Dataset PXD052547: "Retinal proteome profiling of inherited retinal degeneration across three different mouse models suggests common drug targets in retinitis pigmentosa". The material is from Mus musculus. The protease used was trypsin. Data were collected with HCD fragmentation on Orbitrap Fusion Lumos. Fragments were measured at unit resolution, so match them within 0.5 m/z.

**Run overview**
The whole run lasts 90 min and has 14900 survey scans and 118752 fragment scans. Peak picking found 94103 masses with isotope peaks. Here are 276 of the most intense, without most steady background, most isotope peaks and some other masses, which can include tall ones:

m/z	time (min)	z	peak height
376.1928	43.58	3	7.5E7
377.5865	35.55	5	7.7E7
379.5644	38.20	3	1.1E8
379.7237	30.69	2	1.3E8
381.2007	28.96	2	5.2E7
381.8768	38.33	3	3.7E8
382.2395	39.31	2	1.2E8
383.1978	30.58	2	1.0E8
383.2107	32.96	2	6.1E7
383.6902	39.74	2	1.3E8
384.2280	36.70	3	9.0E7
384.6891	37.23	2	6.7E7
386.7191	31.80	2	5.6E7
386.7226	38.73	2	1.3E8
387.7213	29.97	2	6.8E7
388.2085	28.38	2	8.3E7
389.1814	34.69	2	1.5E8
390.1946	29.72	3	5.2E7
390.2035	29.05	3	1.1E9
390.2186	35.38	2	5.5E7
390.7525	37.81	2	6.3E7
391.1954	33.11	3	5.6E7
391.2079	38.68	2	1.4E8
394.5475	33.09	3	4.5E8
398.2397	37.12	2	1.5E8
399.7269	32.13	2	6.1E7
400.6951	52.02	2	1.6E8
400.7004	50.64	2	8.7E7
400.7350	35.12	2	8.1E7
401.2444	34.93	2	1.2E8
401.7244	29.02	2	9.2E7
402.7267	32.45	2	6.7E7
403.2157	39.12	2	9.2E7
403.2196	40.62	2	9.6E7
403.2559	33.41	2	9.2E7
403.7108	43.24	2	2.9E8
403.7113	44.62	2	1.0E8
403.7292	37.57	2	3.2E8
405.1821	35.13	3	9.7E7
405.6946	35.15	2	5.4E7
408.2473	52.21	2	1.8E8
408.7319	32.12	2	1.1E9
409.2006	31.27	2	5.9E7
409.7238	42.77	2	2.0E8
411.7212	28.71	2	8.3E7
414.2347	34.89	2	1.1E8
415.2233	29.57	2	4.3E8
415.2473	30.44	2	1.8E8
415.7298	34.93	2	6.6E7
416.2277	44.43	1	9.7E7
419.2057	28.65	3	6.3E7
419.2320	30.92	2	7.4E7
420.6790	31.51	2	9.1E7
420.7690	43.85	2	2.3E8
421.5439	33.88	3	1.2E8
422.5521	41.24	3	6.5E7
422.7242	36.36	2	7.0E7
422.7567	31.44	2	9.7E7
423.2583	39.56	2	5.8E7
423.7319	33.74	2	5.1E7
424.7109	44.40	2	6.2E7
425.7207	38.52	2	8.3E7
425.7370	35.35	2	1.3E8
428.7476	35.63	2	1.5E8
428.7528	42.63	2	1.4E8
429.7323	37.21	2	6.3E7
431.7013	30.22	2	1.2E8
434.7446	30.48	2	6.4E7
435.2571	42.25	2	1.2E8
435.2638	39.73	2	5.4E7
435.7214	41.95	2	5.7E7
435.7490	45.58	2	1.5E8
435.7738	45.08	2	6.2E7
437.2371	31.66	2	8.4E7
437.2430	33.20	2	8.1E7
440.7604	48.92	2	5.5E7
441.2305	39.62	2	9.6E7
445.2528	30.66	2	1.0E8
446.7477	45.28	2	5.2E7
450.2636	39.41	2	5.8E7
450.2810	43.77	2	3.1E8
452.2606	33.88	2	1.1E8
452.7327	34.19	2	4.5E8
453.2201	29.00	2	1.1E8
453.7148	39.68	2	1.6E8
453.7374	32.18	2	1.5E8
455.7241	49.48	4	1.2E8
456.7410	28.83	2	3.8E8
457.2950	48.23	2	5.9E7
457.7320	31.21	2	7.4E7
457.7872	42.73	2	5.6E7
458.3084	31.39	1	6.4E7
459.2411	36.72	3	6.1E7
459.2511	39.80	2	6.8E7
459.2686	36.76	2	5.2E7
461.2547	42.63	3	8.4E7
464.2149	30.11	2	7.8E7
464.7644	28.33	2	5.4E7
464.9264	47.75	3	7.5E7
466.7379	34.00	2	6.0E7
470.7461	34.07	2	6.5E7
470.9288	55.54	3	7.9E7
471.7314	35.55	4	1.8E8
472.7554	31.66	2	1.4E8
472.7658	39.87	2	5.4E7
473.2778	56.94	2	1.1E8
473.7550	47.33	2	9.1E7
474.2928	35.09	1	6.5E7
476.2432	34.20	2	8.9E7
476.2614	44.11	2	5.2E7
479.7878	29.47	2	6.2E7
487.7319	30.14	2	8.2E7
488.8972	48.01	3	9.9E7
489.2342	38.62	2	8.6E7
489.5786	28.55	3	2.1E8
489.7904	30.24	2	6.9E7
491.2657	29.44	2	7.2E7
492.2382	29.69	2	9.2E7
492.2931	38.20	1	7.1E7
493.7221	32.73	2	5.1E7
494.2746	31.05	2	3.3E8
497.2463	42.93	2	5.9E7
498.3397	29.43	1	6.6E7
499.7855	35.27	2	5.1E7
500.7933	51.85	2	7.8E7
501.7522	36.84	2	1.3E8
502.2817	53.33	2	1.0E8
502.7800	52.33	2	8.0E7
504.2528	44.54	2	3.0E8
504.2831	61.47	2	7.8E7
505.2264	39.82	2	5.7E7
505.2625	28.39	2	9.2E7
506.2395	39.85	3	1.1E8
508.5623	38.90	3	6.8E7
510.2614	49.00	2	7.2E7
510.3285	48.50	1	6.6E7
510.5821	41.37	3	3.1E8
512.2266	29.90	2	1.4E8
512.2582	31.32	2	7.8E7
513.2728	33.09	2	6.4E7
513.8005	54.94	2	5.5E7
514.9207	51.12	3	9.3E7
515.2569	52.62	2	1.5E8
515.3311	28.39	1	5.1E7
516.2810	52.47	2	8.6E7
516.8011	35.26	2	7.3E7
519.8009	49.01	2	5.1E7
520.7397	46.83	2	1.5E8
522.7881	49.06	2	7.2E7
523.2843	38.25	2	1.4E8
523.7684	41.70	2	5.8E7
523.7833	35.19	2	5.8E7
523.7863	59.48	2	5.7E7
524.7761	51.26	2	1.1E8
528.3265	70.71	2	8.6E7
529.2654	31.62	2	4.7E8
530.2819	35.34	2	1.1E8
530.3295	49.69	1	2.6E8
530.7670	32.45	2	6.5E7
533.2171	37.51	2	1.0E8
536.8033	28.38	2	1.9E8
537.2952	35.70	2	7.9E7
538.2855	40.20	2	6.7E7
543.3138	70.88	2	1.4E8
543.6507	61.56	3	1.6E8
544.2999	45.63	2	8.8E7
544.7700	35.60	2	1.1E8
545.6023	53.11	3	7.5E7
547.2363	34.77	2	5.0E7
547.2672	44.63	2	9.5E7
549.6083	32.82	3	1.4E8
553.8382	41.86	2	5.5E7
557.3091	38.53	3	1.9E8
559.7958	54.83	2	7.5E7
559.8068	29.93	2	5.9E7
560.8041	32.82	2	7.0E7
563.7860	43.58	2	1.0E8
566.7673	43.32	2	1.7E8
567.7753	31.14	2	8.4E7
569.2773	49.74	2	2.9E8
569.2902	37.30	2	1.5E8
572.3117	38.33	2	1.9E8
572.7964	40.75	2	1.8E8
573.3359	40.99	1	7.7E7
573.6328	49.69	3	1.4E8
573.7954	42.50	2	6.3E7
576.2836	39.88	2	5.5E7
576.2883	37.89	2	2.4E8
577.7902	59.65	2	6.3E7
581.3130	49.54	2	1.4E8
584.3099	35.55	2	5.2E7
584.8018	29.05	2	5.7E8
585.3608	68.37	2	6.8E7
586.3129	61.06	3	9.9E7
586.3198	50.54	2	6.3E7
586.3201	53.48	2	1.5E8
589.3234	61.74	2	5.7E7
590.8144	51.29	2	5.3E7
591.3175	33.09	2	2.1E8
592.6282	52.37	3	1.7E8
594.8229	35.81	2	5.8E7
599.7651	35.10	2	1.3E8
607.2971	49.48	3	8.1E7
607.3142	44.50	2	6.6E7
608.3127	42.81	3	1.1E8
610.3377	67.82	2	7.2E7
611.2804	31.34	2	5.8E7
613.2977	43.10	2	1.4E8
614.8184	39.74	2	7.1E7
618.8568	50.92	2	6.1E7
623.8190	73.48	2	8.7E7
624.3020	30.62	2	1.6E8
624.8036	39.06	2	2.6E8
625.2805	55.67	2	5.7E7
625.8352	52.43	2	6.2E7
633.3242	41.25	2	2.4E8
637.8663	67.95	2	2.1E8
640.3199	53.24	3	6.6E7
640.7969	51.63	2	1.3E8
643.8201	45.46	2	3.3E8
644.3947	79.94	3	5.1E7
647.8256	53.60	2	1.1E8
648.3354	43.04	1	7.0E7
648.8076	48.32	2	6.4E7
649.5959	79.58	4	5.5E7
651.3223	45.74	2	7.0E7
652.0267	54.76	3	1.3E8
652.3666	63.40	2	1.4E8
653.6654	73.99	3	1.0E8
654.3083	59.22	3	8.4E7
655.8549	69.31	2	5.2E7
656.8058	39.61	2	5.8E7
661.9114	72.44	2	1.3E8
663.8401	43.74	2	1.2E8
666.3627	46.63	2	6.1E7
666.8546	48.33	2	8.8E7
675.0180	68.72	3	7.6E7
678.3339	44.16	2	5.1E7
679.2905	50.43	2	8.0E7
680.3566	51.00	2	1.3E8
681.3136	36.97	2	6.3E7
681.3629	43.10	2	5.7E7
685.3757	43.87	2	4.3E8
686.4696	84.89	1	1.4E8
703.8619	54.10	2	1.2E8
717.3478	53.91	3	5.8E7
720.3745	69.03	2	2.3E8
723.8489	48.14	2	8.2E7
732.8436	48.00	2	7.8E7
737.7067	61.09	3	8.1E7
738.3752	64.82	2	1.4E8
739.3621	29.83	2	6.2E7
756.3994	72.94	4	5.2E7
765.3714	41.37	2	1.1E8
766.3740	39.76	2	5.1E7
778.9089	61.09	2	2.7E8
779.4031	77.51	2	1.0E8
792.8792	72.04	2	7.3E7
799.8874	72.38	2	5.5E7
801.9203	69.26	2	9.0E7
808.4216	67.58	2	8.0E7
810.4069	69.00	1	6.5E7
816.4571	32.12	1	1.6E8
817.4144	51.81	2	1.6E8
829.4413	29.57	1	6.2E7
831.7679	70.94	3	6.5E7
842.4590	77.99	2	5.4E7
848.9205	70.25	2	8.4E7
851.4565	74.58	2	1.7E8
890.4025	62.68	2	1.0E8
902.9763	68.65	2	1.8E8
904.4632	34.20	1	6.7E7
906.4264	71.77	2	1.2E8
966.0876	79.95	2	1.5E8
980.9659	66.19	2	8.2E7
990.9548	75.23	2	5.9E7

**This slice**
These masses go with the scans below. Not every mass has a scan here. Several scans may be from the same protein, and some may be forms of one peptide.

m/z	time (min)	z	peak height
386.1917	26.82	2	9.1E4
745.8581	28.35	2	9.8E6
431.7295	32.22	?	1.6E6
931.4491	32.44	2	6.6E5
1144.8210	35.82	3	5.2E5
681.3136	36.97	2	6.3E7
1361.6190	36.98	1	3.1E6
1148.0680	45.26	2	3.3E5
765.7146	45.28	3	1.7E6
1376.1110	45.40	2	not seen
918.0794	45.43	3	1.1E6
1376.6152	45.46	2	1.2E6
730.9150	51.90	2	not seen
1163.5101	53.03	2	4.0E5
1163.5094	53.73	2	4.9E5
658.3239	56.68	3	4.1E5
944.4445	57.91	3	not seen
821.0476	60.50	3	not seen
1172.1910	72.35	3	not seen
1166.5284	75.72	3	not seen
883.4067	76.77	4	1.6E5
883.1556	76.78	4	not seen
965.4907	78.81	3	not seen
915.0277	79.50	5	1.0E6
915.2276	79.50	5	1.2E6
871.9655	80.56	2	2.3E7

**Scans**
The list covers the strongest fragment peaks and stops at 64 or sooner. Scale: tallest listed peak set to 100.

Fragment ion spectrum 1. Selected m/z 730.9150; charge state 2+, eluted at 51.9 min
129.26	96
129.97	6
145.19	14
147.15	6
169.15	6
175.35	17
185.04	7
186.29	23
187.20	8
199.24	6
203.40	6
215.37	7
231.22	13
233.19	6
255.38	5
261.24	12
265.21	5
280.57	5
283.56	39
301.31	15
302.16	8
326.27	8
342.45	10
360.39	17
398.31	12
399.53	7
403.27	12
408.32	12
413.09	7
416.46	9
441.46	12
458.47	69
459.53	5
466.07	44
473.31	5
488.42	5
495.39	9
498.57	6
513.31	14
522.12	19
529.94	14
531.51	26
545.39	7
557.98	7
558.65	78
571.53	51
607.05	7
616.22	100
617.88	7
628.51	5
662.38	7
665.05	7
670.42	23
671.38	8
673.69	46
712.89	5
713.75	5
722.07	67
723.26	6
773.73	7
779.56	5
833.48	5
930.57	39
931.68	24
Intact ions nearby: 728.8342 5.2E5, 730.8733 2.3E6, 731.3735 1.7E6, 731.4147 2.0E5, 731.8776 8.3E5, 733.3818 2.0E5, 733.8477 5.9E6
Ranked matches:
#1 GQPQVPPEGLALVR, unlikely
Protein: Uncharacterized protein (Gm10435, Q3UQ65), if the peptide is right
Annotation: y_4 = 458.47 | parent-H2O++ = 722.07 | y_5 = 571.53 | b_2 = 186.29 | y_1 = 175.35 | y_4-NH3 = 441.46 | b_2-NH3 = 169.15 | b_8 = 833.48 | y_6 = 628.51 | y_4 isotope = 459.53 | a_3 = 255.38 | b_3-H2O = 265.21

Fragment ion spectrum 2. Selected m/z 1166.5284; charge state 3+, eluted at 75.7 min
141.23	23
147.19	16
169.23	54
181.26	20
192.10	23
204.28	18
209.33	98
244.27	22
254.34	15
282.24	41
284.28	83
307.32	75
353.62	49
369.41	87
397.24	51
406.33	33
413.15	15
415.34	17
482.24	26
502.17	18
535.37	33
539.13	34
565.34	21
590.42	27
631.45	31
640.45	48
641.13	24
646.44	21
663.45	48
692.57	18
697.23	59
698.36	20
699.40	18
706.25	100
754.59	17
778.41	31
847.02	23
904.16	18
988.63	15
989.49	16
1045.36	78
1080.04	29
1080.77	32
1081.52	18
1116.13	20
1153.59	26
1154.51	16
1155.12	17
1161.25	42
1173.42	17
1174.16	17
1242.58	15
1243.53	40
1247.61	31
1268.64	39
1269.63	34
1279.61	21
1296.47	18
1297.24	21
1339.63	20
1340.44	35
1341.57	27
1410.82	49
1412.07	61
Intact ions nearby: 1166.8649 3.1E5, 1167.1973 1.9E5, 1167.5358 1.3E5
Ranked matches:
#1 AHC[+57.0215]LSEVEHDTMPADLPAIAADFVEDQEVC[+57.0215]K, confident
Protein: Albumin (Alb, P07724)
Annotation: b_12++ or y_12++ = 706.25 | b_2 = 209.33 | b_3 = 369.41 | y_2 = 307.32 | y_12 = 1410.82 | y_5 = 663.45 | b_11++ = 640.45 | y_10 = 1268.64 | y_10 isotope = 1269.63 | y_3 = 406.33 | y_4 = 535.37 | y_6 = 778.41 | b_20++ = 1080.04 | y_9 = 1153.59 | b_4 = 482.24 | b_11 = 1279.61 | y_5-NH3 = 646.44 | a_2 = 181.26 | y_11 = 1339.63 | b_16++ = 904.16 | b_24++ = 1296.47 | b_13++ = 754.59 | b_22++ = 1173.42 | y_9 isotope = 1154.51 | y_8-NH3 = 989.49 | y_1 = 147.19

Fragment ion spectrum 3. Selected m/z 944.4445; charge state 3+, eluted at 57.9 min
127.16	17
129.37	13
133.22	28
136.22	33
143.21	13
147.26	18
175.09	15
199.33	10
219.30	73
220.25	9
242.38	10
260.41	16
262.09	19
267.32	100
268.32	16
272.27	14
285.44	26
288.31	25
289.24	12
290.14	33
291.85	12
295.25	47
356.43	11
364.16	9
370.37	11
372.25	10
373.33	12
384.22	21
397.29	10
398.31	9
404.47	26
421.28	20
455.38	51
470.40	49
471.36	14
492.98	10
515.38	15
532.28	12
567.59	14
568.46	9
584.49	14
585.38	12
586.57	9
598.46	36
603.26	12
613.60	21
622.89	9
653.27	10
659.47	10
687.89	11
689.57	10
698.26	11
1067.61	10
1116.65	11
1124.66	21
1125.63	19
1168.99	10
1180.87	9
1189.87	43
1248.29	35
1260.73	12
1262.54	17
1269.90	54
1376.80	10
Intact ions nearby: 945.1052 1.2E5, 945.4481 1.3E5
Ranked matches:
#1 YMC[+57.0215]ENQATISSK[+43.0058]LQTC[+57.0215]C[+57.0215]DKPLLK, likely
Protein: Albumin (Alb, P07724), if the peptide is right
Annotation: a_2 = 267.32 | b_3 = 455.38 | y_4 = 470.40 | b_2 = 295.25 | y_5 = 598.46 | Y immonium = 136.22 | y_19++ = 1124.66 | y_1 = 147.26 | y_10 = 1262.54 | y_2 = 260.41 | y_4 isotope = 471.36 | y_3 = 373.33 | y_9-H2O = 1116.65 | b_5 = 698.26 | y_3-NH3 = 356.43 | y_18++ = 1067.61

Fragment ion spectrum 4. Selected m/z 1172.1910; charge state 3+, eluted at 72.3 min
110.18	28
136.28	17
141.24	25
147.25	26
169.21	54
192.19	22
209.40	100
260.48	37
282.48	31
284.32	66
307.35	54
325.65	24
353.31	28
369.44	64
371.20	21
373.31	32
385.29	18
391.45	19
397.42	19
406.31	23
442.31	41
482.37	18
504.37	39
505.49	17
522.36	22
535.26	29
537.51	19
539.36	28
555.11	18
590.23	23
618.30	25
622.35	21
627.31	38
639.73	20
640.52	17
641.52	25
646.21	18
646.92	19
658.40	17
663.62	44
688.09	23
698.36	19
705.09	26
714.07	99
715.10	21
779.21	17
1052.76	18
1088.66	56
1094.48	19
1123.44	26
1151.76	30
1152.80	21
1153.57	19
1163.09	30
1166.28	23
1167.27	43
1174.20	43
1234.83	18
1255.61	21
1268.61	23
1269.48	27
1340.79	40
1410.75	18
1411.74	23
Ranked matches:
#1 AHC[+57.0215]LSEVEHDTM[+15.9949]PADLPAIAADFVEDQEVC[+57.0215]K selected as M+1, likely
Protein: Albumin (Alb, P07724), if the peptide is right
Annotation: b_2 = 209.40 | b_12++ = 714.07 | b_3 = 369.44 | y_2 = 307.35 | y_5 = 663.62 | y_4 = 535.26 | H immonium = 110.18 | y_1 = 147.25 | y_10 = 1268.61 | y_3 = 406.31 | parent-H2O+++ = 1166.28 | b_10++ = 590.23 | b_6 = 698.36 | y_12 = 1410.75 | b_4 = 482.37 | b_19++ = 1052.76

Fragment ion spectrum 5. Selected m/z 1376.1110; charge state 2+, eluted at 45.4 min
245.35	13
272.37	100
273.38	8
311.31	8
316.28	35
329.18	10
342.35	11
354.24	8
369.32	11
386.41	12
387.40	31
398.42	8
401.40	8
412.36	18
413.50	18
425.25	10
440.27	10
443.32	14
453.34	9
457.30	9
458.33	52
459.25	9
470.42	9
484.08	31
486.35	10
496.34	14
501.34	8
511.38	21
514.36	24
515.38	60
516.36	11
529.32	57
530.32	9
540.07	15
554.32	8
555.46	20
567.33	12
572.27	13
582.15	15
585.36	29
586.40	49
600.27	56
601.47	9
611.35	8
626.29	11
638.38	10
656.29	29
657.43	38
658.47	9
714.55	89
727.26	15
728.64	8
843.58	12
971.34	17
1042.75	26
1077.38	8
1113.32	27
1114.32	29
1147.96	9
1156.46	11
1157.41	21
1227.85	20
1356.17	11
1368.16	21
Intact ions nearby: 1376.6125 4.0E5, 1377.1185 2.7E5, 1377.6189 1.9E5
Ranked matches:
#1 DEAAAAAGGEGAAAPGEQAGGAGAEGAAGGEPR, confident
Protein: Myristoylated alanine-rich C-kinase substrate (Marcks, P26645)
Annotation: y_2 = 272.37 | y_8 or b_9 = 714.55 | y_5 = 515.38 | b_6 = 529.32 | b_7 = 600.27 | y_4 or b_5 = 458.33 | y_6 = 586.40 | y_7 or b_8 = 657.43 | b_3 = 316.28 | b_4 = 387.40 | y_12 or b_13 = 1042.75 | b_6-H2O = 511.38 | y_15 = 1227.85 | b_12 or y_11 = 971.34 | a_7 = 572.27 | b_2 = 245.35 | y_9 or b_10 = 843.58 | y_5 isotope = 516.36 | b_4-H2O = 369.32 | y_14 = 1156.46 | b_5-H2O or y_4-H2O = 440.27 | b_6 isotope = 530.32 | y_3 = 401.40 | a_6 = 501.34

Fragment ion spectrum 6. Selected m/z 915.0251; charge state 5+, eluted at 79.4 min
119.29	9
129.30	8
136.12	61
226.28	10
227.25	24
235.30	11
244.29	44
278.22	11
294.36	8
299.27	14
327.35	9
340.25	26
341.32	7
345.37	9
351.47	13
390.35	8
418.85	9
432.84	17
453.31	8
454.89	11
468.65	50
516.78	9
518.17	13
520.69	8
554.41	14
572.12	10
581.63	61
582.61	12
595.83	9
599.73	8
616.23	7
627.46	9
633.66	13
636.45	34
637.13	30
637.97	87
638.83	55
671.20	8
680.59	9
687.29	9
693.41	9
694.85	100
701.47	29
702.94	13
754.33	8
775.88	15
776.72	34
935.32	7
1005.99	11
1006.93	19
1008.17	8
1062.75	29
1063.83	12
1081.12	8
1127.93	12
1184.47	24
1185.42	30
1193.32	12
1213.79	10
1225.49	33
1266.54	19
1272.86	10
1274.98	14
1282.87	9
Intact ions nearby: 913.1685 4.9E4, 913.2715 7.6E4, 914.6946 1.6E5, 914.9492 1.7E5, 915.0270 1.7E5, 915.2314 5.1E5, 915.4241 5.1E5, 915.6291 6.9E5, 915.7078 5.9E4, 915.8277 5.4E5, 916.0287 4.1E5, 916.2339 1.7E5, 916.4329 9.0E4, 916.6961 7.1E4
Ranked matches:
#1 RHPYFYAPELLYYAEQYNEILTQC[+57.0215]C[+57.0215]AEADKESC[+57.0215]LTPK, confident
Protein: Albumin (Alb, P07724)
Annotation: b_11++ = 694.85 | b_10++ = 637.97 | Y immonium = 136.12 | b_9++ = 581.63 | b_7++ = 468.65 | y_2 = 244.29 | b_5 = 701.47 | y_18++ = 1062.75 | y_2-NH3 = 227.25 | y_20++ = 1184.47 | b_6++ = 432.84 | b_4 = 554.41 | b_5++ = 351.47 | y_2-H2O = 226.28 | y_3 = 345.37 | b_8++ = 516.78 | y_3-H2O = 327.35 | a_1 or y_1-H2O = 129.30 | b_2 = 294.36 | b_7 = 935.32

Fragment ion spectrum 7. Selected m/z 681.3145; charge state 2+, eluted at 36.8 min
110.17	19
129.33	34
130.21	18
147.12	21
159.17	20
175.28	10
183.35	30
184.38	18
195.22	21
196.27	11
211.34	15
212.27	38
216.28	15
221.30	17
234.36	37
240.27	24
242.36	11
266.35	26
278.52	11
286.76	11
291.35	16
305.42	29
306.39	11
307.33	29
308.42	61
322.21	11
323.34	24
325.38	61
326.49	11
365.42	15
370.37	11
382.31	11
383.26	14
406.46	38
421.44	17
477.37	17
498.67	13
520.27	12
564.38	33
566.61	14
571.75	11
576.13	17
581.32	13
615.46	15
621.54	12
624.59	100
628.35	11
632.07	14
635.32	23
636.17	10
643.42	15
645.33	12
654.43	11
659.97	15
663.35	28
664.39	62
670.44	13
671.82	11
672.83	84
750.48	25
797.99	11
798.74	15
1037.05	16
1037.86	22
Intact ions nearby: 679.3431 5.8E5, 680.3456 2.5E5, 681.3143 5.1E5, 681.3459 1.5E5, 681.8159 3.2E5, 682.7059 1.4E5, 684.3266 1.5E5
Ranked matches:
#1 NPLGDDDASATASK, confident
Protein: Rhodopsin (Rho, P15409)
Annotation: y_13++ = 624.59 | b_3 = 325.38 | b_3-NH3 = 308.42 | b_2 = 212.27 | y_4 = 406.46 | y_2 = 234.36 | y_1-H2O = 129.33 | y_6 = 564.38 | y_3 = 305.42 | b_3-H2O = 307.33 | y_8 = 750.48 | y_7 = 635.32 | y_1 = 147.12 | b_2-NH3 = 195.22 | y_12++ = 576.13 | y_5 = 477.37 | y_2-H2O = 216.28 | b_4-NH3 = 365.42 | b_4 = 382.31 | y_7 isotope = 636.17

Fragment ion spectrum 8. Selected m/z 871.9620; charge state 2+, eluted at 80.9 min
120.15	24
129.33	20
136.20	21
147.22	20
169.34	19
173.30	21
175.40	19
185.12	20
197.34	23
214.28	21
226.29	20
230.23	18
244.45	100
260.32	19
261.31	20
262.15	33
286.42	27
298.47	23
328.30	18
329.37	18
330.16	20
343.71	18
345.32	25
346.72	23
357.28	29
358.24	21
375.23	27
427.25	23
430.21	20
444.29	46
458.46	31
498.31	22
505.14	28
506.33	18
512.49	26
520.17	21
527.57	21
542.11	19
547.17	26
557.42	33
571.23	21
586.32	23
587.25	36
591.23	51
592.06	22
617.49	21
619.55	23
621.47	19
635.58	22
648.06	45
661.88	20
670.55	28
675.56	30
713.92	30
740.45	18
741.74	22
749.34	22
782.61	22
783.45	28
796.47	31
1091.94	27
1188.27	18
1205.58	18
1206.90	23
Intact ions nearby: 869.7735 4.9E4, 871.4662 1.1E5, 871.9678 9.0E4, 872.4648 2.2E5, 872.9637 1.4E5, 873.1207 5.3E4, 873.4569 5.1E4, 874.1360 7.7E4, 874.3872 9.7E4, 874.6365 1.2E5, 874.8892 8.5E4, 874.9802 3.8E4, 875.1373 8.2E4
Ranked matches: unknown

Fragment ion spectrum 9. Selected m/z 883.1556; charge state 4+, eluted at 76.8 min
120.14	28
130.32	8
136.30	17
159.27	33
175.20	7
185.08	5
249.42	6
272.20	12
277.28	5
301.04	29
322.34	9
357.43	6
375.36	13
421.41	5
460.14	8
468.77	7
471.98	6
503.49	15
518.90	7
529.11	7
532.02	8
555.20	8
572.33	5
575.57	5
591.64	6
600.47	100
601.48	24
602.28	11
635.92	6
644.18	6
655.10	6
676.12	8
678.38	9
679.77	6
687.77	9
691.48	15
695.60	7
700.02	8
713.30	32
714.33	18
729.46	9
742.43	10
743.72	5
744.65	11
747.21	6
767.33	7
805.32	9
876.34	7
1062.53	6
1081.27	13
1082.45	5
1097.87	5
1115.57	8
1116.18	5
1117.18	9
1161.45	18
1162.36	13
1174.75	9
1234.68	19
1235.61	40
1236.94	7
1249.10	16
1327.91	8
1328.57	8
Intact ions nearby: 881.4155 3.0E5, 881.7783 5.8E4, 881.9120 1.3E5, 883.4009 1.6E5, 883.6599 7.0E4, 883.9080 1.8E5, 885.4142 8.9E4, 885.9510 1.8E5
Ranked matches:
#1 NREEFEMVFDGEPEHTNVC[+57.0215]FWYIPQSLR, confident
Protein: Glutamate decarboxylase 1 (Gad1, P48318)
Annotation: y_5 = 600.47 | W immonium = 159.27 | y_6 = 713.30 | y_5++ = 301.04 | F immonium = 120.14 | y_5 isotope = 601.48 | b_20++ = 1234.68 | y_6 isotope = 714.33 | b_19++ = 1161.45 | y_4 = 503.49 | b_18++ = 1081.27 | y_3 = 375.36 | b_12++ = 742.43 | y_18++ = 1117.18 | b_6 = 805.32 | y_19++ = 1174.75 | b_21++ = 1327.91 | y_8++ = 532.02 | y_1 = 175.20 | y_6-H2O = 695.60 | b_7++ = 468.77 | y_8 = 1062.53

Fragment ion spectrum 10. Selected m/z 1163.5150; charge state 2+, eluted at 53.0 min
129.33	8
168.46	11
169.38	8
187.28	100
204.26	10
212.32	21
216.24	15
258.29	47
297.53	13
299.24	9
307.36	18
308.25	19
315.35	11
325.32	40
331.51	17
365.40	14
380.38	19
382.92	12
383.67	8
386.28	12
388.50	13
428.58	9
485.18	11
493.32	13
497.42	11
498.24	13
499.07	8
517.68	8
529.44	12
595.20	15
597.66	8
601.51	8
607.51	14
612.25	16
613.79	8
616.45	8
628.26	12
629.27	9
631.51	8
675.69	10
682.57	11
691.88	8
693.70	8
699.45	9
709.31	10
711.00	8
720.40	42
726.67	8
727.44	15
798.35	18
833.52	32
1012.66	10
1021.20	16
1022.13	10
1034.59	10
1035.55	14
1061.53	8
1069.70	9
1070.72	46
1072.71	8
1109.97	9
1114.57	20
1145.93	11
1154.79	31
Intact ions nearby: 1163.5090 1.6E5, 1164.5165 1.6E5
Ranked matches:
#1 NPLGDDDASATASKTETS[+79.9663]QVAPA, unlikely
#2 NPLGDDDASATAS[+79.9663]KTETSQVAPA, unlikely
#3 NPLGDDDASATASKTET[+79.9663]SQVAPA, unlikely
#4 NPLGDDDASATASKT[+79.9663]ETSQVAPA, unlikely
These differ only in where the modification sits.
Protein: Rhodopsin (Rho, P15409)
Annotation, taking the likeliest candidate: y_2 = 187.28 | y_3 = 258.29 | b_3 = 325.32 | parent-H2O++ = 1154.79 | b_2 = 212.32 | parent-H3PO4++ = 1114.57 | b_3-NH3 = 308.25 | b_8 = 798.35 | b_3-H2O = 307.36 | b_6 = 612.25 | b_7 = 727.44 | b_4-NH3 = 365.40 | b_5 = 497.42 | b_7-H2O = 709.31 | a_7 = 699.45

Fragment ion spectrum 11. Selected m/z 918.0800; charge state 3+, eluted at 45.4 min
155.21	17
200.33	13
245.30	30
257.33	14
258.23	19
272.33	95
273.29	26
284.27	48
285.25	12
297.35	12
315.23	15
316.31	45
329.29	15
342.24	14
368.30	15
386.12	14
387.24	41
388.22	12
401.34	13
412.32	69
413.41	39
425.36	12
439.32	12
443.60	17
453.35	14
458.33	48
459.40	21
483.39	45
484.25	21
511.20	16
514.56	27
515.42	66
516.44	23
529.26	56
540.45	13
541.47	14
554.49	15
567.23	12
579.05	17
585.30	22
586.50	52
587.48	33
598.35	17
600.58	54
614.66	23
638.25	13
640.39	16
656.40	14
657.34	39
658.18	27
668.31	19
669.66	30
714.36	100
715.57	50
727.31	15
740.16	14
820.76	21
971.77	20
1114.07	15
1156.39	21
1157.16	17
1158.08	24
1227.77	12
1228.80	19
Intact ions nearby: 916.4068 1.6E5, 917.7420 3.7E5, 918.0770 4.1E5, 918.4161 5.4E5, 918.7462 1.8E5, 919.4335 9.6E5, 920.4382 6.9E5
Ranked matches:
#1 DEAAAAAGGEGAAAPGEQAGGAGAEGAAGGEPR selected as M+1, probable
Protein: Myristoylated alanine-rich C-kinase substrate (Marcks, P26645)
Annotation: y_8 or b_9 = 714.36 | y_2 = 272.33 | y_5 = 515.42 | b_6 = 529.26 | b_7 = 600.58 | y_6 = 586.50 | y_4 or b_5 = 458.33 | b_3 = 316.31 | b_4 = 387.24 | y_7 or b_8 = 657.34 | b_2 = 245.30 | y_5 isotope = 516.44 | y_15++ = 614.66 | y_11 or b_12 = 971.77 | y_5++ = 258.23 | y_14++ = 579.05 | y_7-NH3 or b_8-NH3 = 640.39 | y_7++ or b_8++ = 329.29 | y_3 = 401.34 | y_15 = 1227.77 | b_4 isotope = 388.22

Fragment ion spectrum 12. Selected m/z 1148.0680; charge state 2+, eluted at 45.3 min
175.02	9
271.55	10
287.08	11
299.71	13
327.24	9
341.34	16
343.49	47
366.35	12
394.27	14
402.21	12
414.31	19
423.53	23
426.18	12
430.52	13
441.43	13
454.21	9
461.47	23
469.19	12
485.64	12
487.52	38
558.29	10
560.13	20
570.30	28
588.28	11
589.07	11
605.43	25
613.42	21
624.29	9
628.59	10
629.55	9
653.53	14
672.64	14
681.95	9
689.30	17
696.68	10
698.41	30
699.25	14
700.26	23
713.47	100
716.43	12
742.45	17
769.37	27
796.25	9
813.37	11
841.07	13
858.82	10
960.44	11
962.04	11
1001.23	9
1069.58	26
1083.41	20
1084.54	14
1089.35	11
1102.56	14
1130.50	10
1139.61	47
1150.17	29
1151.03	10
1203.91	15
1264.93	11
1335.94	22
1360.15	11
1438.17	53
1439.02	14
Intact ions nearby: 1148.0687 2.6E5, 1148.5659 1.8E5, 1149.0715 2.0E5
Ranked matches:
#1 TGPAGGFQAAPHTAAPYSQAAPAR, confident
Protein: Rabphilin-3A (Rph3a, P47708)
Annotation: y_14 = 1438.17 | y_3 = 343.49 | b_6-H2O = 423.53 | b_15 = 1335.94 | y_6 = 613.42 | y_4 = 414.31 | y_12 = 1203.91 | y_14 isotope = 1439.02 | y_11 = 1102.56 | b_6 = 441.43 | b_8 = 716.43 | b_5-H2O = 366.35 | y_5 = 485.64 | b_14 = 1264.93 | b_10 = 858.82 | b_4 = 327.24

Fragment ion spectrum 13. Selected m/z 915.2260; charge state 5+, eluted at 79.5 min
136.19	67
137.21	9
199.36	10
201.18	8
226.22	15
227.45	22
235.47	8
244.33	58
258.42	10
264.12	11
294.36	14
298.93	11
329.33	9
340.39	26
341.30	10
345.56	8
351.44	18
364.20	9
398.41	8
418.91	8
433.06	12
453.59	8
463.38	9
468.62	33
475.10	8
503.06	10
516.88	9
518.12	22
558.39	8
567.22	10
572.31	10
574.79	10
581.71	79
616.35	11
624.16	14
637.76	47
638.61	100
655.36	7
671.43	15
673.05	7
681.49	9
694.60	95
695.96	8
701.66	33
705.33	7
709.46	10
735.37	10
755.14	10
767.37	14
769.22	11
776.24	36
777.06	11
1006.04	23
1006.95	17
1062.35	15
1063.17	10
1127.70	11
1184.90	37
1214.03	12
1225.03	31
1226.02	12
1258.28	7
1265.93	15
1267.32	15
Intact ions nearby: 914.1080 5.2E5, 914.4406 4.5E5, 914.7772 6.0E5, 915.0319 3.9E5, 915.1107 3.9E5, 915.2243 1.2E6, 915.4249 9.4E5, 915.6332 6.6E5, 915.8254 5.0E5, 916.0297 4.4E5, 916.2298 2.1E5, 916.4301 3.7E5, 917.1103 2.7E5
Ranked matches:
#1 RHPYFYAPELLYYAEQYNEILTQC[+57.0215]C[+57.0215]AEADKESC[+57.0215]LTPK selected as M+1, possible
#2 RHPYFYAPELLYYAEQYN[+0.9840]EILTQC[+57.0215]C[+57.0215]AEADKESC[+57.0215]LTPK, unlikely
#3 RHPYFYAPELLYYAEQ[+0.9840]YNEILTQC[+57.0215]C[+57.0215]AEADKESC[+57.0215]LTPK, unlikely
Protein: Albumin (Alb, P07724)
Annotation, taking the likeliest candidate: b_11++ = 694.60 | b_9++ = 581.71 | Y immonium = 136.19 | y_2 = 244.33 | b_10++ = 637.76 | b_12++ = 776.24 | b_5 = 701.66 | b_7++ = 468.62 | b_19++ = 1225.03 | y_17++ = 1006.04 | b_5++ = 351.44 | y_21++ = 1265.93 | y_2-H2O = 226.22 | y_26+++ or y_18++ = 1062.35 | b_2 = 294.36 | b_6++ = 433.06 | y_13++ = 755.14 | b_8++ = 516.88 | y_3 = 345.56 | y_6 = 705.33

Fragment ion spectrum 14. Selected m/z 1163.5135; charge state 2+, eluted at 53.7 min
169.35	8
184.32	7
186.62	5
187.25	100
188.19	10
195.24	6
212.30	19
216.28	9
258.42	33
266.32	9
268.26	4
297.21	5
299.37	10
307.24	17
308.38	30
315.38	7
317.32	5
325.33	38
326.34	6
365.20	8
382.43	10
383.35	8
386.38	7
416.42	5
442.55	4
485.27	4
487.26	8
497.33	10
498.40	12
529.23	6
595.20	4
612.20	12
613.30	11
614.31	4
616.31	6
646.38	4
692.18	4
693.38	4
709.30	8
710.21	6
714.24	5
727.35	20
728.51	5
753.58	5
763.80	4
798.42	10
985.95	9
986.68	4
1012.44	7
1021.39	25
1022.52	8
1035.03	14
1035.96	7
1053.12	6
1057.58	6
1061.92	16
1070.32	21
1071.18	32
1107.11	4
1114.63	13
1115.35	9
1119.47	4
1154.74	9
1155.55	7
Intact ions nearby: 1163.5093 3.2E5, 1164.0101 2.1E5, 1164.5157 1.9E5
Ranked matches:
#1 NPLGDDDASATASKTETS[+79.9663]QVAPA, unlikely
#2 NPLGDDDASATAS[+79.9663]KTETSQVAPA, unlikely
#3 NPLGDDDASATASKTET[+79.9663]SQVAPA, unlikely
#4 NPLGDDDASATASKT[+79.9663]ETSQVAPA, unlikely
These differ only in where the modification sits.
Protein: Rhodopsin (Rho, P15409)
Annotation, taking the likeliest candidate: y_2 = 187.25 | b_3 = 325.33 | y_3 = 258.42 | b_3-NH3 = 308.38 | b_22-H3PO4++ = 1070.32 | b_7 = 727.35 | b_2 = 212.30 | b_3-H2O = 307.24 | b_20++ = 1035.03 | parent-H3PO4++ = 1114.63 | b_6 = 612.20 | b_5 = 497.33 | b_8 = 798.42 | b_4 = 382.43 | parent-H2O++ = 1154.74 | b_4-NH3 = 365.20 | y_2-H2O = 169.35 | b_7-H2O = 709.30 | a_2 = 184.32 | b_11 = 1057.58 | b_2-NH3 = 195.24 | a_3 = 297.21 | y_7 = 753.58 | b_7 isotope = 728.51 | y_5 = 485.27

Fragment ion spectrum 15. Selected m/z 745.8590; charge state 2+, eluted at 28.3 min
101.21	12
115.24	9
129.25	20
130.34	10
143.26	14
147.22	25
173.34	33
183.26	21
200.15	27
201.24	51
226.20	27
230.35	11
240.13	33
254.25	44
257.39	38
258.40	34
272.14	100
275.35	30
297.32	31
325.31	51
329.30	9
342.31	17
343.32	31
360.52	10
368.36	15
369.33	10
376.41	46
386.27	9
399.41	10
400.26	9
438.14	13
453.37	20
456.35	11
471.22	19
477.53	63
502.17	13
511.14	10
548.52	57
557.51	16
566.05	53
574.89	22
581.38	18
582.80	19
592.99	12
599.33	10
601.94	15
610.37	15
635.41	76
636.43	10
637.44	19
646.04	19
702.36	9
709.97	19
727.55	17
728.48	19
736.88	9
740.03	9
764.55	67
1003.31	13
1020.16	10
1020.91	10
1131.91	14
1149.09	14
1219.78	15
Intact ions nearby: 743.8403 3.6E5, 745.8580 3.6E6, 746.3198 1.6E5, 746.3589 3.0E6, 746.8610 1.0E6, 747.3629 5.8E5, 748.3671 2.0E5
Ranked matches:
#1 EAAAQQQESATTQK, confident
Protein: Rhodopsin (Rho, P15409)
Annotation: b_3 = 272.14 | y_6 = 635.41 | y_7 = 764.55 | y_4 = 477.53 | y_5 = 548.52 | b_2 = 201.24 | b_4-H2O = 325.31 | y_3 = 376.41 | b_3-H2O = 254.25 | y_2-H2O = 257.39 | a_2 = 173.34 | b_4 = 343.32 | y_2 = 275.35 | y_1 = 147.22 | y_10++ = 574.89 | b_2-H2O = 183.26 | y_1-H2O = 129.25 | b_5-H2O = 453.37 | y_12++ = 646.04 | b_5 = 471.22 | b_6-H2O = 581.38 | b_7 = 727.55 | y_11 = 1219.78 | y_11++ = 610.37 | y_9++ = 511.14 | y_6 isotope = 636.43 | b_6 = 599.33 | parent-H2O++ = 736.88

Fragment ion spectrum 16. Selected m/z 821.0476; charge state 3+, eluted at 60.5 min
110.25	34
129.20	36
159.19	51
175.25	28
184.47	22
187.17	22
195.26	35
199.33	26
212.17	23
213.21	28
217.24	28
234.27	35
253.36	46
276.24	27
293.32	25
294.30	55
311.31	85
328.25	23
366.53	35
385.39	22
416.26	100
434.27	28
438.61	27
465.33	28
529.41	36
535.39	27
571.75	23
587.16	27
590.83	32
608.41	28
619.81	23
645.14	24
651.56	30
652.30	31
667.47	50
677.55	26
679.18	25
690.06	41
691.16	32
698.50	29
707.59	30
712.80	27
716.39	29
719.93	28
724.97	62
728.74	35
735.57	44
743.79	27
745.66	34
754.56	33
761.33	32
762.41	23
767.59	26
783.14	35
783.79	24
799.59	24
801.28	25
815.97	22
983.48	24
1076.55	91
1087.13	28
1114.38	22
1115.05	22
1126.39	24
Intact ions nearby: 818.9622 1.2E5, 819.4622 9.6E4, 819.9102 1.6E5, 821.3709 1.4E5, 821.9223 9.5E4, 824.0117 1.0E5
Ranked matches:
#1 NPVWNETLQYHGITEEDMQR selected as M+1, unlikely
Protein: Rabphilin-3A (Rph3a, P47708), if the peptide is right
Annotation: y_3-H2O = 416.26 | b_3 = 311.31 | W immonium = 159.19 | y_11++ = 690.06 | y_19+++ = 783.14 | H immonium = 110.25 | y_3 = 434.27 | y_10++ = 608.41 | y_1 = 175.25 | b_2 = 212.17

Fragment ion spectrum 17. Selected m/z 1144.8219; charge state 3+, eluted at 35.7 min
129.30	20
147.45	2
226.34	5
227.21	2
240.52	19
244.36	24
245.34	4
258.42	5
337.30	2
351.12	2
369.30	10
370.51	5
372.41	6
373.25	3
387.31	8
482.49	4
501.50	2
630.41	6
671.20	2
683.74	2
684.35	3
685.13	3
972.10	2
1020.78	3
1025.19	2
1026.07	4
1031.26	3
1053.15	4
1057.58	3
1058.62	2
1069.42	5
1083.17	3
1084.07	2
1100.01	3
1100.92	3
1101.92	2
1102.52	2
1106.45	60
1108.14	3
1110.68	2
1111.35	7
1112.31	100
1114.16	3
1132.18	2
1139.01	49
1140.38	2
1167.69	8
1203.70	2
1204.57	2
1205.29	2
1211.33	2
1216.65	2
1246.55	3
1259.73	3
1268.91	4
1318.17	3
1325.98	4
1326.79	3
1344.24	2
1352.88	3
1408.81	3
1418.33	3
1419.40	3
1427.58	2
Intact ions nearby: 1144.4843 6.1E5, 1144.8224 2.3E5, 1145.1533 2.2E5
Ranked matches:
#1 EKSVGDEEDVPMIC[+57.0215]GGMGNAPVGMM[+15.9949]SSEYDPK, possible
#2 EKSVGDEEDVPMIC[+57.0215]GGMGNAPVGM[+15.9949]MSSEYDPK, unlikely
#3 EKSVGDEEDVPM[+15.9949]IC[+57.0215]GGMGNAPVGMMSSEYDPK, unlikely
These differ only in where the modification sits.
Protein: Transcription factor HIVEP2 (Hivep2, Q3UHF7)
Annotation, taking the likeliest candidate: parent-H2O+++ = 1139.01 | y_2 = 244.36 | y_1-H2O or b_2++ = 129.30 | y_11++ = 630.41 | y_13 = 1427.58

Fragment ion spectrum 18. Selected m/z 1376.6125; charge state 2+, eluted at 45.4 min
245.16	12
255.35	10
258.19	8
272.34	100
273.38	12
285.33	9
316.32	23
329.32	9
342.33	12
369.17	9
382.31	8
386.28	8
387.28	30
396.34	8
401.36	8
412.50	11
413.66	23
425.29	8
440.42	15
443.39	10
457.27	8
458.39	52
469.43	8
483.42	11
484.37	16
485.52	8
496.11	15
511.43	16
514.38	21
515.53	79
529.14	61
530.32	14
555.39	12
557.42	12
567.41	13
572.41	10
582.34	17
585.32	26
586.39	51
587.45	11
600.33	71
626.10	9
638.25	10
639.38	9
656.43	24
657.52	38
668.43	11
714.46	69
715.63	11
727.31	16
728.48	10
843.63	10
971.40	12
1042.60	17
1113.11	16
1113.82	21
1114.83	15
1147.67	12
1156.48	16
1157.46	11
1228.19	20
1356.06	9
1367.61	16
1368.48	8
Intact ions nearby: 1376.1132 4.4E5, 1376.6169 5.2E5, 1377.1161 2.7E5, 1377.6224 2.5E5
Ranked matches:
#1 DEAAAAAGGEGAAAPGEQAGGAGAEGAAGGEPR selected as M+1, probable
Protein: Myristoylated alanine-rich C-kinase substrate (Marcks, P26645)
Annotation: y_2 = 272.34 | y_5 = 515.53 | b_7 = 600.33 | y_8 or b_9 = 714.46 | b_6 = 529.14 | y_4 or b_5 = 458.39 | y_6 = 586.39 | y_7 or b_8 = 657.52 | b_4 = 387.28 | b_3 = 316.32 | b_14 = 1113.82 | b_7-H2O = 582.34 | b_13 or y_12 = 1042.60 | y_14 = 1156.48 | b_6-H2O = 511.43 | b_5-H2O or y_4-H2O = 440.42 | b_14 isotope = 1114.83 | b_6 isotope = 530.32 | y_28++ = 1147.67 | b_12 or y_11 = 971.40 | b_2 = 245.16 | y_6 isotope = 587.45 | y_14 isotope = 1157.46 | y_9 or b_10 = 843.63 | y_2-NH3 = 255.35 | a_7 = 572.41 | b_4-H2O = 369.17 | y_3 = 401.36

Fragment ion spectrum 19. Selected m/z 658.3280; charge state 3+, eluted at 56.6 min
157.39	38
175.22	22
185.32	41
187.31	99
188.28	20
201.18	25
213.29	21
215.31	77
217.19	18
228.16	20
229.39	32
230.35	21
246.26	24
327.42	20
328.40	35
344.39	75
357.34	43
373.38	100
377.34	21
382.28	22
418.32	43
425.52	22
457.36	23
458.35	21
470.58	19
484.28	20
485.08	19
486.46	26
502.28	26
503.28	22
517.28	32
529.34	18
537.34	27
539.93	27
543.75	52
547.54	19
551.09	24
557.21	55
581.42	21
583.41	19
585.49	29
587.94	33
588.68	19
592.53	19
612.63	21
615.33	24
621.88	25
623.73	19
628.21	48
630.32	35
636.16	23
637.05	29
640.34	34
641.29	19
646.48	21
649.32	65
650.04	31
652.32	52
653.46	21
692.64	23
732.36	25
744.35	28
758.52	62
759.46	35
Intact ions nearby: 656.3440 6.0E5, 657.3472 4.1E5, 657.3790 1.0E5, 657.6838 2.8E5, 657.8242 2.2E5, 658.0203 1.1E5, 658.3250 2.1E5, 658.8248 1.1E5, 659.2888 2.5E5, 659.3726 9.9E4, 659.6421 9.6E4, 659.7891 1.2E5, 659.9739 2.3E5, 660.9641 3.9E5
Ranked matches: none found

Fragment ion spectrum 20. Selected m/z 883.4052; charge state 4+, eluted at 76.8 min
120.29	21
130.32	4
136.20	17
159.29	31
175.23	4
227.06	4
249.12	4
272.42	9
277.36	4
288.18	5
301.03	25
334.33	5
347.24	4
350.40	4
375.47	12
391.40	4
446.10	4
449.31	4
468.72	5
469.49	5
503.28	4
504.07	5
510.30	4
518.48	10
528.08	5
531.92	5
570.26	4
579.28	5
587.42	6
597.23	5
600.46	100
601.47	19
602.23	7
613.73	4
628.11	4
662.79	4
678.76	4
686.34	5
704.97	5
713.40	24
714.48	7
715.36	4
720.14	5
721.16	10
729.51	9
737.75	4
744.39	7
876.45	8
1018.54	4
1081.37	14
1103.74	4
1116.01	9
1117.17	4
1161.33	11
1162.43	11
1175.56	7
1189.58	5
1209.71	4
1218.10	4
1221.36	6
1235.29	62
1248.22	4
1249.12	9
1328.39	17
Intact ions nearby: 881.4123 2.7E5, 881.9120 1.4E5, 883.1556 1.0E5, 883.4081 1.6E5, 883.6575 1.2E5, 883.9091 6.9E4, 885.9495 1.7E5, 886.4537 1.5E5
Ranked matches:
#1 NREEFEMVFDGEPEHTNVC[+57.0215]FWYIPQSLR selected as M+1, possible
#2 N[+0.9840]REEFEMVFDGEPEHTNVC[+57.0215]FWYIPQSLR, unlikely
#3 NREEFEMVFDGEPEHTN[+0.9840]VC[+57.0215]FWYIPQSLR, unlikely
Protein: Glutamate decarboxylase 1 (Gad1, P48318), if the peptide is right
Annotation, taking the likeliest candidate: y_5 = 600.46 | W immonium = 159.29 | y_5++ = 301.03 | y_6 = 713.40 | F immonium = 120.29 | y_5 isotope = 601.47 | Y immonium = 136.20 | b_18++ or y_26-H2O+++ = 1081.37 | y_3 = 375.47 | b_19++ = 1161.33 | b_18+++ = 721.16 | b_8++ = 518.48 | y_7 = 876.45 | y_6 isotope = 714.48 | b_7++ = 468.72 | y_8++ = 531.92 | y_2 = 288.18 | y_20++ = 1248.22 | y_9 = 1209.71 | y_1 = 175.23 | y_4 = 503.28 | b_8-NH3 = 1018.54

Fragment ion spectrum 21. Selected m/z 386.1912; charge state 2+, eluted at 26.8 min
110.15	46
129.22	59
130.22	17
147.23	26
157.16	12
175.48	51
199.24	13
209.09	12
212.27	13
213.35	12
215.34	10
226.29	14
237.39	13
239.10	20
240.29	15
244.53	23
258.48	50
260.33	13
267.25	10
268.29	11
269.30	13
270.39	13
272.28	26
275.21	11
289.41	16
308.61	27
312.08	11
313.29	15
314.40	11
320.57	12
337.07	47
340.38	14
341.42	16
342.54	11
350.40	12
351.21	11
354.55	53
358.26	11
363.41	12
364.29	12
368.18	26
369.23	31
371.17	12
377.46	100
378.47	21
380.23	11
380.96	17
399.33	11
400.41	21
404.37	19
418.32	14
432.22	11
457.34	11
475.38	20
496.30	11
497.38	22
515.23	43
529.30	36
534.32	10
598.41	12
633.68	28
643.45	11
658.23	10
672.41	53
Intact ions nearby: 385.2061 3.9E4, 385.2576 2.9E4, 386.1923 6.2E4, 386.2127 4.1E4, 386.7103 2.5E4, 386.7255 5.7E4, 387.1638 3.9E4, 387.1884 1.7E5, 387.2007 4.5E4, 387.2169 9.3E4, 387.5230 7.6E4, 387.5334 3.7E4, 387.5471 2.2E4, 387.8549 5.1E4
Ranked matches:
#1 QGAPENR, probable
Protein: Plasma membrane calcium-transporting ATPase 4 (Atp2b4, Q6Q477)
Annotation: parent-H2O++ = 377.46 | b_4 = 354.55 | y_1 = 175.48 | y_4++ = 258.48 | y_4 = 515.23 | y_2 = 289.41 | y_3 = 418.32 | y_6 = 643.45

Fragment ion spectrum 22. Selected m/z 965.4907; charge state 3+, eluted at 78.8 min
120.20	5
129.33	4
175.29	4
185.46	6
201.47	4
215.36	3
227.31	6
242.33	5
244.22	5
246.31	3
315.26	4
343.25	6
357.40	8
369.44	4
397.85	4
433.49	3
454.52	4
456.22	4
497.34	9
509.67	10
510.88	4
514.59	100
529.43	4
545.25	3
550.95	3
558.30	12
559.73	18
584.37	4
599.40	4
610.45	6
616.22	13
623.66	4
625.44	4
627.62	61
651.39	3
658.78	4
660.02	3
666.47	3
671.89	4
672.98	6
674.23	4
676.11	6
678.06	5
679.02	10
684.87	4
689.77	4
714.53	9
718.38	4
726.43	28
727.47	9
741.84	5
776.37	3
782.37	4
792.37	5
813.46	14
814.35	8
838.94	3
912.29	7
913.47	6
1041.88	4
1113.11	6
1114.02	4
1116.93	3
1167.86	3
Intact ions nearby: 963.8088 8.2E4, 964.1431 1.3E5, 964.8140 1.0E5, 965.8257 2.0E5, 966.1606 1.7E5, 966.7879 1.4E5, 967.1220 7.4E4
Ranked matches:
#1 DKASGVC[+57.0215]IDSESFLTTASIVSVLPQNR, confident
Protein: Secernin-1 (Scrn1, Q9CZC8)
Annotation: y_4 = 514.59 | y_5 = 627.62 | y_6 = 726.43 | y_7 = 813.46 | b_6 = 558.30 | y_4-NH3 = 497.34 | y_6 isotope = 727.47 | y_7 isotope = 814.35 | F immonium = 120.20 | b_2 = 244.22 | y_1 = 175.29 | b_7 = 718.38 | b_3 = 315.26

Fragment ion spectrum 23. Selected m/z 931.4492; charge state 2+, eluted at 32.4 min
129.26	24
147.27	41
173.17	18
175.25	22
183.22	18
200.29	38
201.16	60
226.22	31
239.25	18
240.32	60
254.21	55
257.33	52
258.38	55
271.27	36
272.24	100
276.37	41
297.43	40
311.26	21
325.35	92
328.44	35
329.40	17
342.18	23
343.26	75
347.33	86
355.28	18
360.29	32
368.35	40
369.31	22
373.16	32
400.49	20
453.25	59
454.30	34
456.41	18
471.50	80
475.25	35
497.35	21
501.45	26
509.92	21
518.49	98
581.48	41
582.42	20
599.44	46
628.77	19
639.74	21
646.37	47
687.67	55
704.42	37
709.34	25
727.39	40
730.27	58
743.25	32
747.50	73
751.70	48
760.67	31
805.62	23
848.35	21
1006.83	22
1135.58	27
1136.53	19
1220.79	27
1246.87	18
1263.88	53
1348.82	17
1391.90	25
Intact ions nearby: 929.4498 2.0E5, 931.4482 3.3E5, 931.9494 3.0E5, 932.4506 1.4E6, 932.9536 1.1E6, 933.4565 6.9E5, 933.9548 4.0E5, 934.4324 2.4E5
Relative to scan 15, the neutral mass is about 371.18 Da heavier. Shared peaks include that scan's b_2, b_3, b_4, b_6, b_7 and y_1. Moved by the same mass, divided by the ion's charge: scan 15's y_2 to 646.37 (y_5 here), y_3 to 747.50 (y_6 here), y_6 to 1006.83 (y_9 here), y_7 to 1135.58 (y_10 here), y_10++ to 760.67 (y_13++ here).
Ranked matches:
#1 EAAAQQQESATTQK[+43.0058]AEK, probable
Protein: Rhodopsin (Rho, P15409)
Annotation: b_3 = 272.24 | y_4 = 518.49 | b_4-H2O = 325.35 | y_3 = 347.33 | b_4 = 343.26 | y_6 = 747.50 | b_2 = 201.16 | b_5-H2O = 453.25 | b_3-H2O = 254.21 | y_11 = 1263.88 | y_5 = 646.37 | b_6 = 599.44 | y_1 = 147.27 | b_6-H2O = 581.48 | y_2 = 276.37 | b_7 = 727.39 | y_13++ = 760.67 | y_10 = 1135.58 | y_4-NH3 = 501.45 | b_7-H2O = 709.34 | y_12 = 1391.90 | y_1-H2O = 129.26 | y_9 = 1006.83 | y_10 isotope = 1136.53 | b_2-H2O = 183.22 | a_2 = 173.17

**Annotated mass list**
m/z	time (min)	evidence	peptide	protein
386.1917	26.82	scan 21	QGAPENR	Atp2b4
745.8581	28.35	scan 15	EAAAQQQESATTQK	Rho
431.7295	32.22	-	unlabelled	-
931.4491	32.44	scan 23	EAAAQQQESATTQK[+43.0058]AEK	Rho
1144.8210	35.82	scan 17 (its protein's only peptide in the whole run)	EKSVGDEEDVPMIC[+57.0215]GGMGNAPVGMM[+15.9949]SSEYDPK (site uncertain)	Hivep2 (rests on one peptide)
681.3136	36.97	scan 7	NPLGDDDASATASK	Rho
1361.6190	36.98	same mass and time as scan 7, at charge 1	NPLGDDDASATASK	Rho
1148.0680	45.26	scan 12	TGPAGGFQAAPHTAAPYSQAAPAR	Rph3a
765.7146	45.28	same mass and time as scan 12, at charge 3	TGPAGGFQAAPHTAAPYSQAAPAR	Rph3a
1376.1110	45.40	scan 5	DEAAAAAGGEGAAAPGEQAGGAGAEGAAGGEPR	Marcks
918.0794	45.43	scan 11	DEAAAAAGGEGAAAPGEQAGGAGAEGAAGGEPR selected as M+1	Marcks
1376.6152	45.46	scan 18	DEAAAAAGGEGAAAPGEQAGGAGAEGAAGGEPR selected as M+1	Marcks
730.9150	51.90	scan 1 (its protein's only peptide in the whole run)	GQPQVPPEGLALVR (only a guess)	Uncharacterized protein (Q3UQ65), if the peptide is right (rests on one peptide)
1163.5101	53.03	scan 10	NPLGDDDASATASKTETS[+79.9663]QVAPA (site uncertain)	Rho
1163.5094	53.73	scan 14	NPLGDDDASATASKTETS[+79.9663]QVAPA (site uncertain)	Rho
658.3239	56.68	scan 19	unlabelled	-
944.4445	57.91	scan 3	YMC[+57.0215]ENQATISSK[+43.0058]LQTC[+57.0215]C[+57.0215]DKPLLK (uncertain)	Alb, if the peptide is right
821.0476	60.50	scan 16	NPVWNETLQYHGITEEDMQR selected as M+1 (only a guess)	Rph3a, if the peptide is right
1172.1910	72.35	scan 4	AHC[+57.0215]LSEVEHDTM[+15.9949]PADLPAIAADFVEDQEVC[+57.0215]K selected as M+1 (uncertain)	Alb, if the peptide is right
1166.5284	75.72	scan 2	AHC[+57.0215]LSEVEHDTMPADLPAIAADFVEDQEVC[+57.0215]K	Alb
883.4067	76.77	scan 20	NREEFEMVFDGEPEHTNVC[+57.0215]FWYIPQSLR selected as M+1 (only a guess)	Gad1, if the peptide is right
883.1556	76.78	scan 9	NREEFEMVFDGEPEHTNVC[+57.0215]FWYIPQSLR	Gad1
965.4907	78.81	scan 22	DKASGVC[+57.0215]IDSESFLTTASIVSVLPQNR	Scrn1
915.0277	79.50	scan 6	RHPYFYAPELLYYAEQYNEILTQC[+57.0215]C[+57.0215]AEADKESC[+57.0215]LTPK	Alb
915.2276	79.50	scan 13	RHPYFYAPELLYYAEQYNEILTQC[+57.0215]C[+57.0215]AEADKESC[+57.0215]LTPK selected as M+1 (modification uncertain)	Alb
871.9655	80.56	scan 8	unlabelled	-

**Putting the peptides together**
- Scans 2, 6 and 13: 2 peptides of Albumin (Alb, P07724). These scans cover residues 169-205 and 311-341 of its 608 residues. Scans 3 and 4 may belong here too.
- Scans 7, 10, 14, 15 and 23: 4 peptides of Rhodopsin (Rho, P15409). These scans cover residues 232-248 and 326-348 of its 348 residues.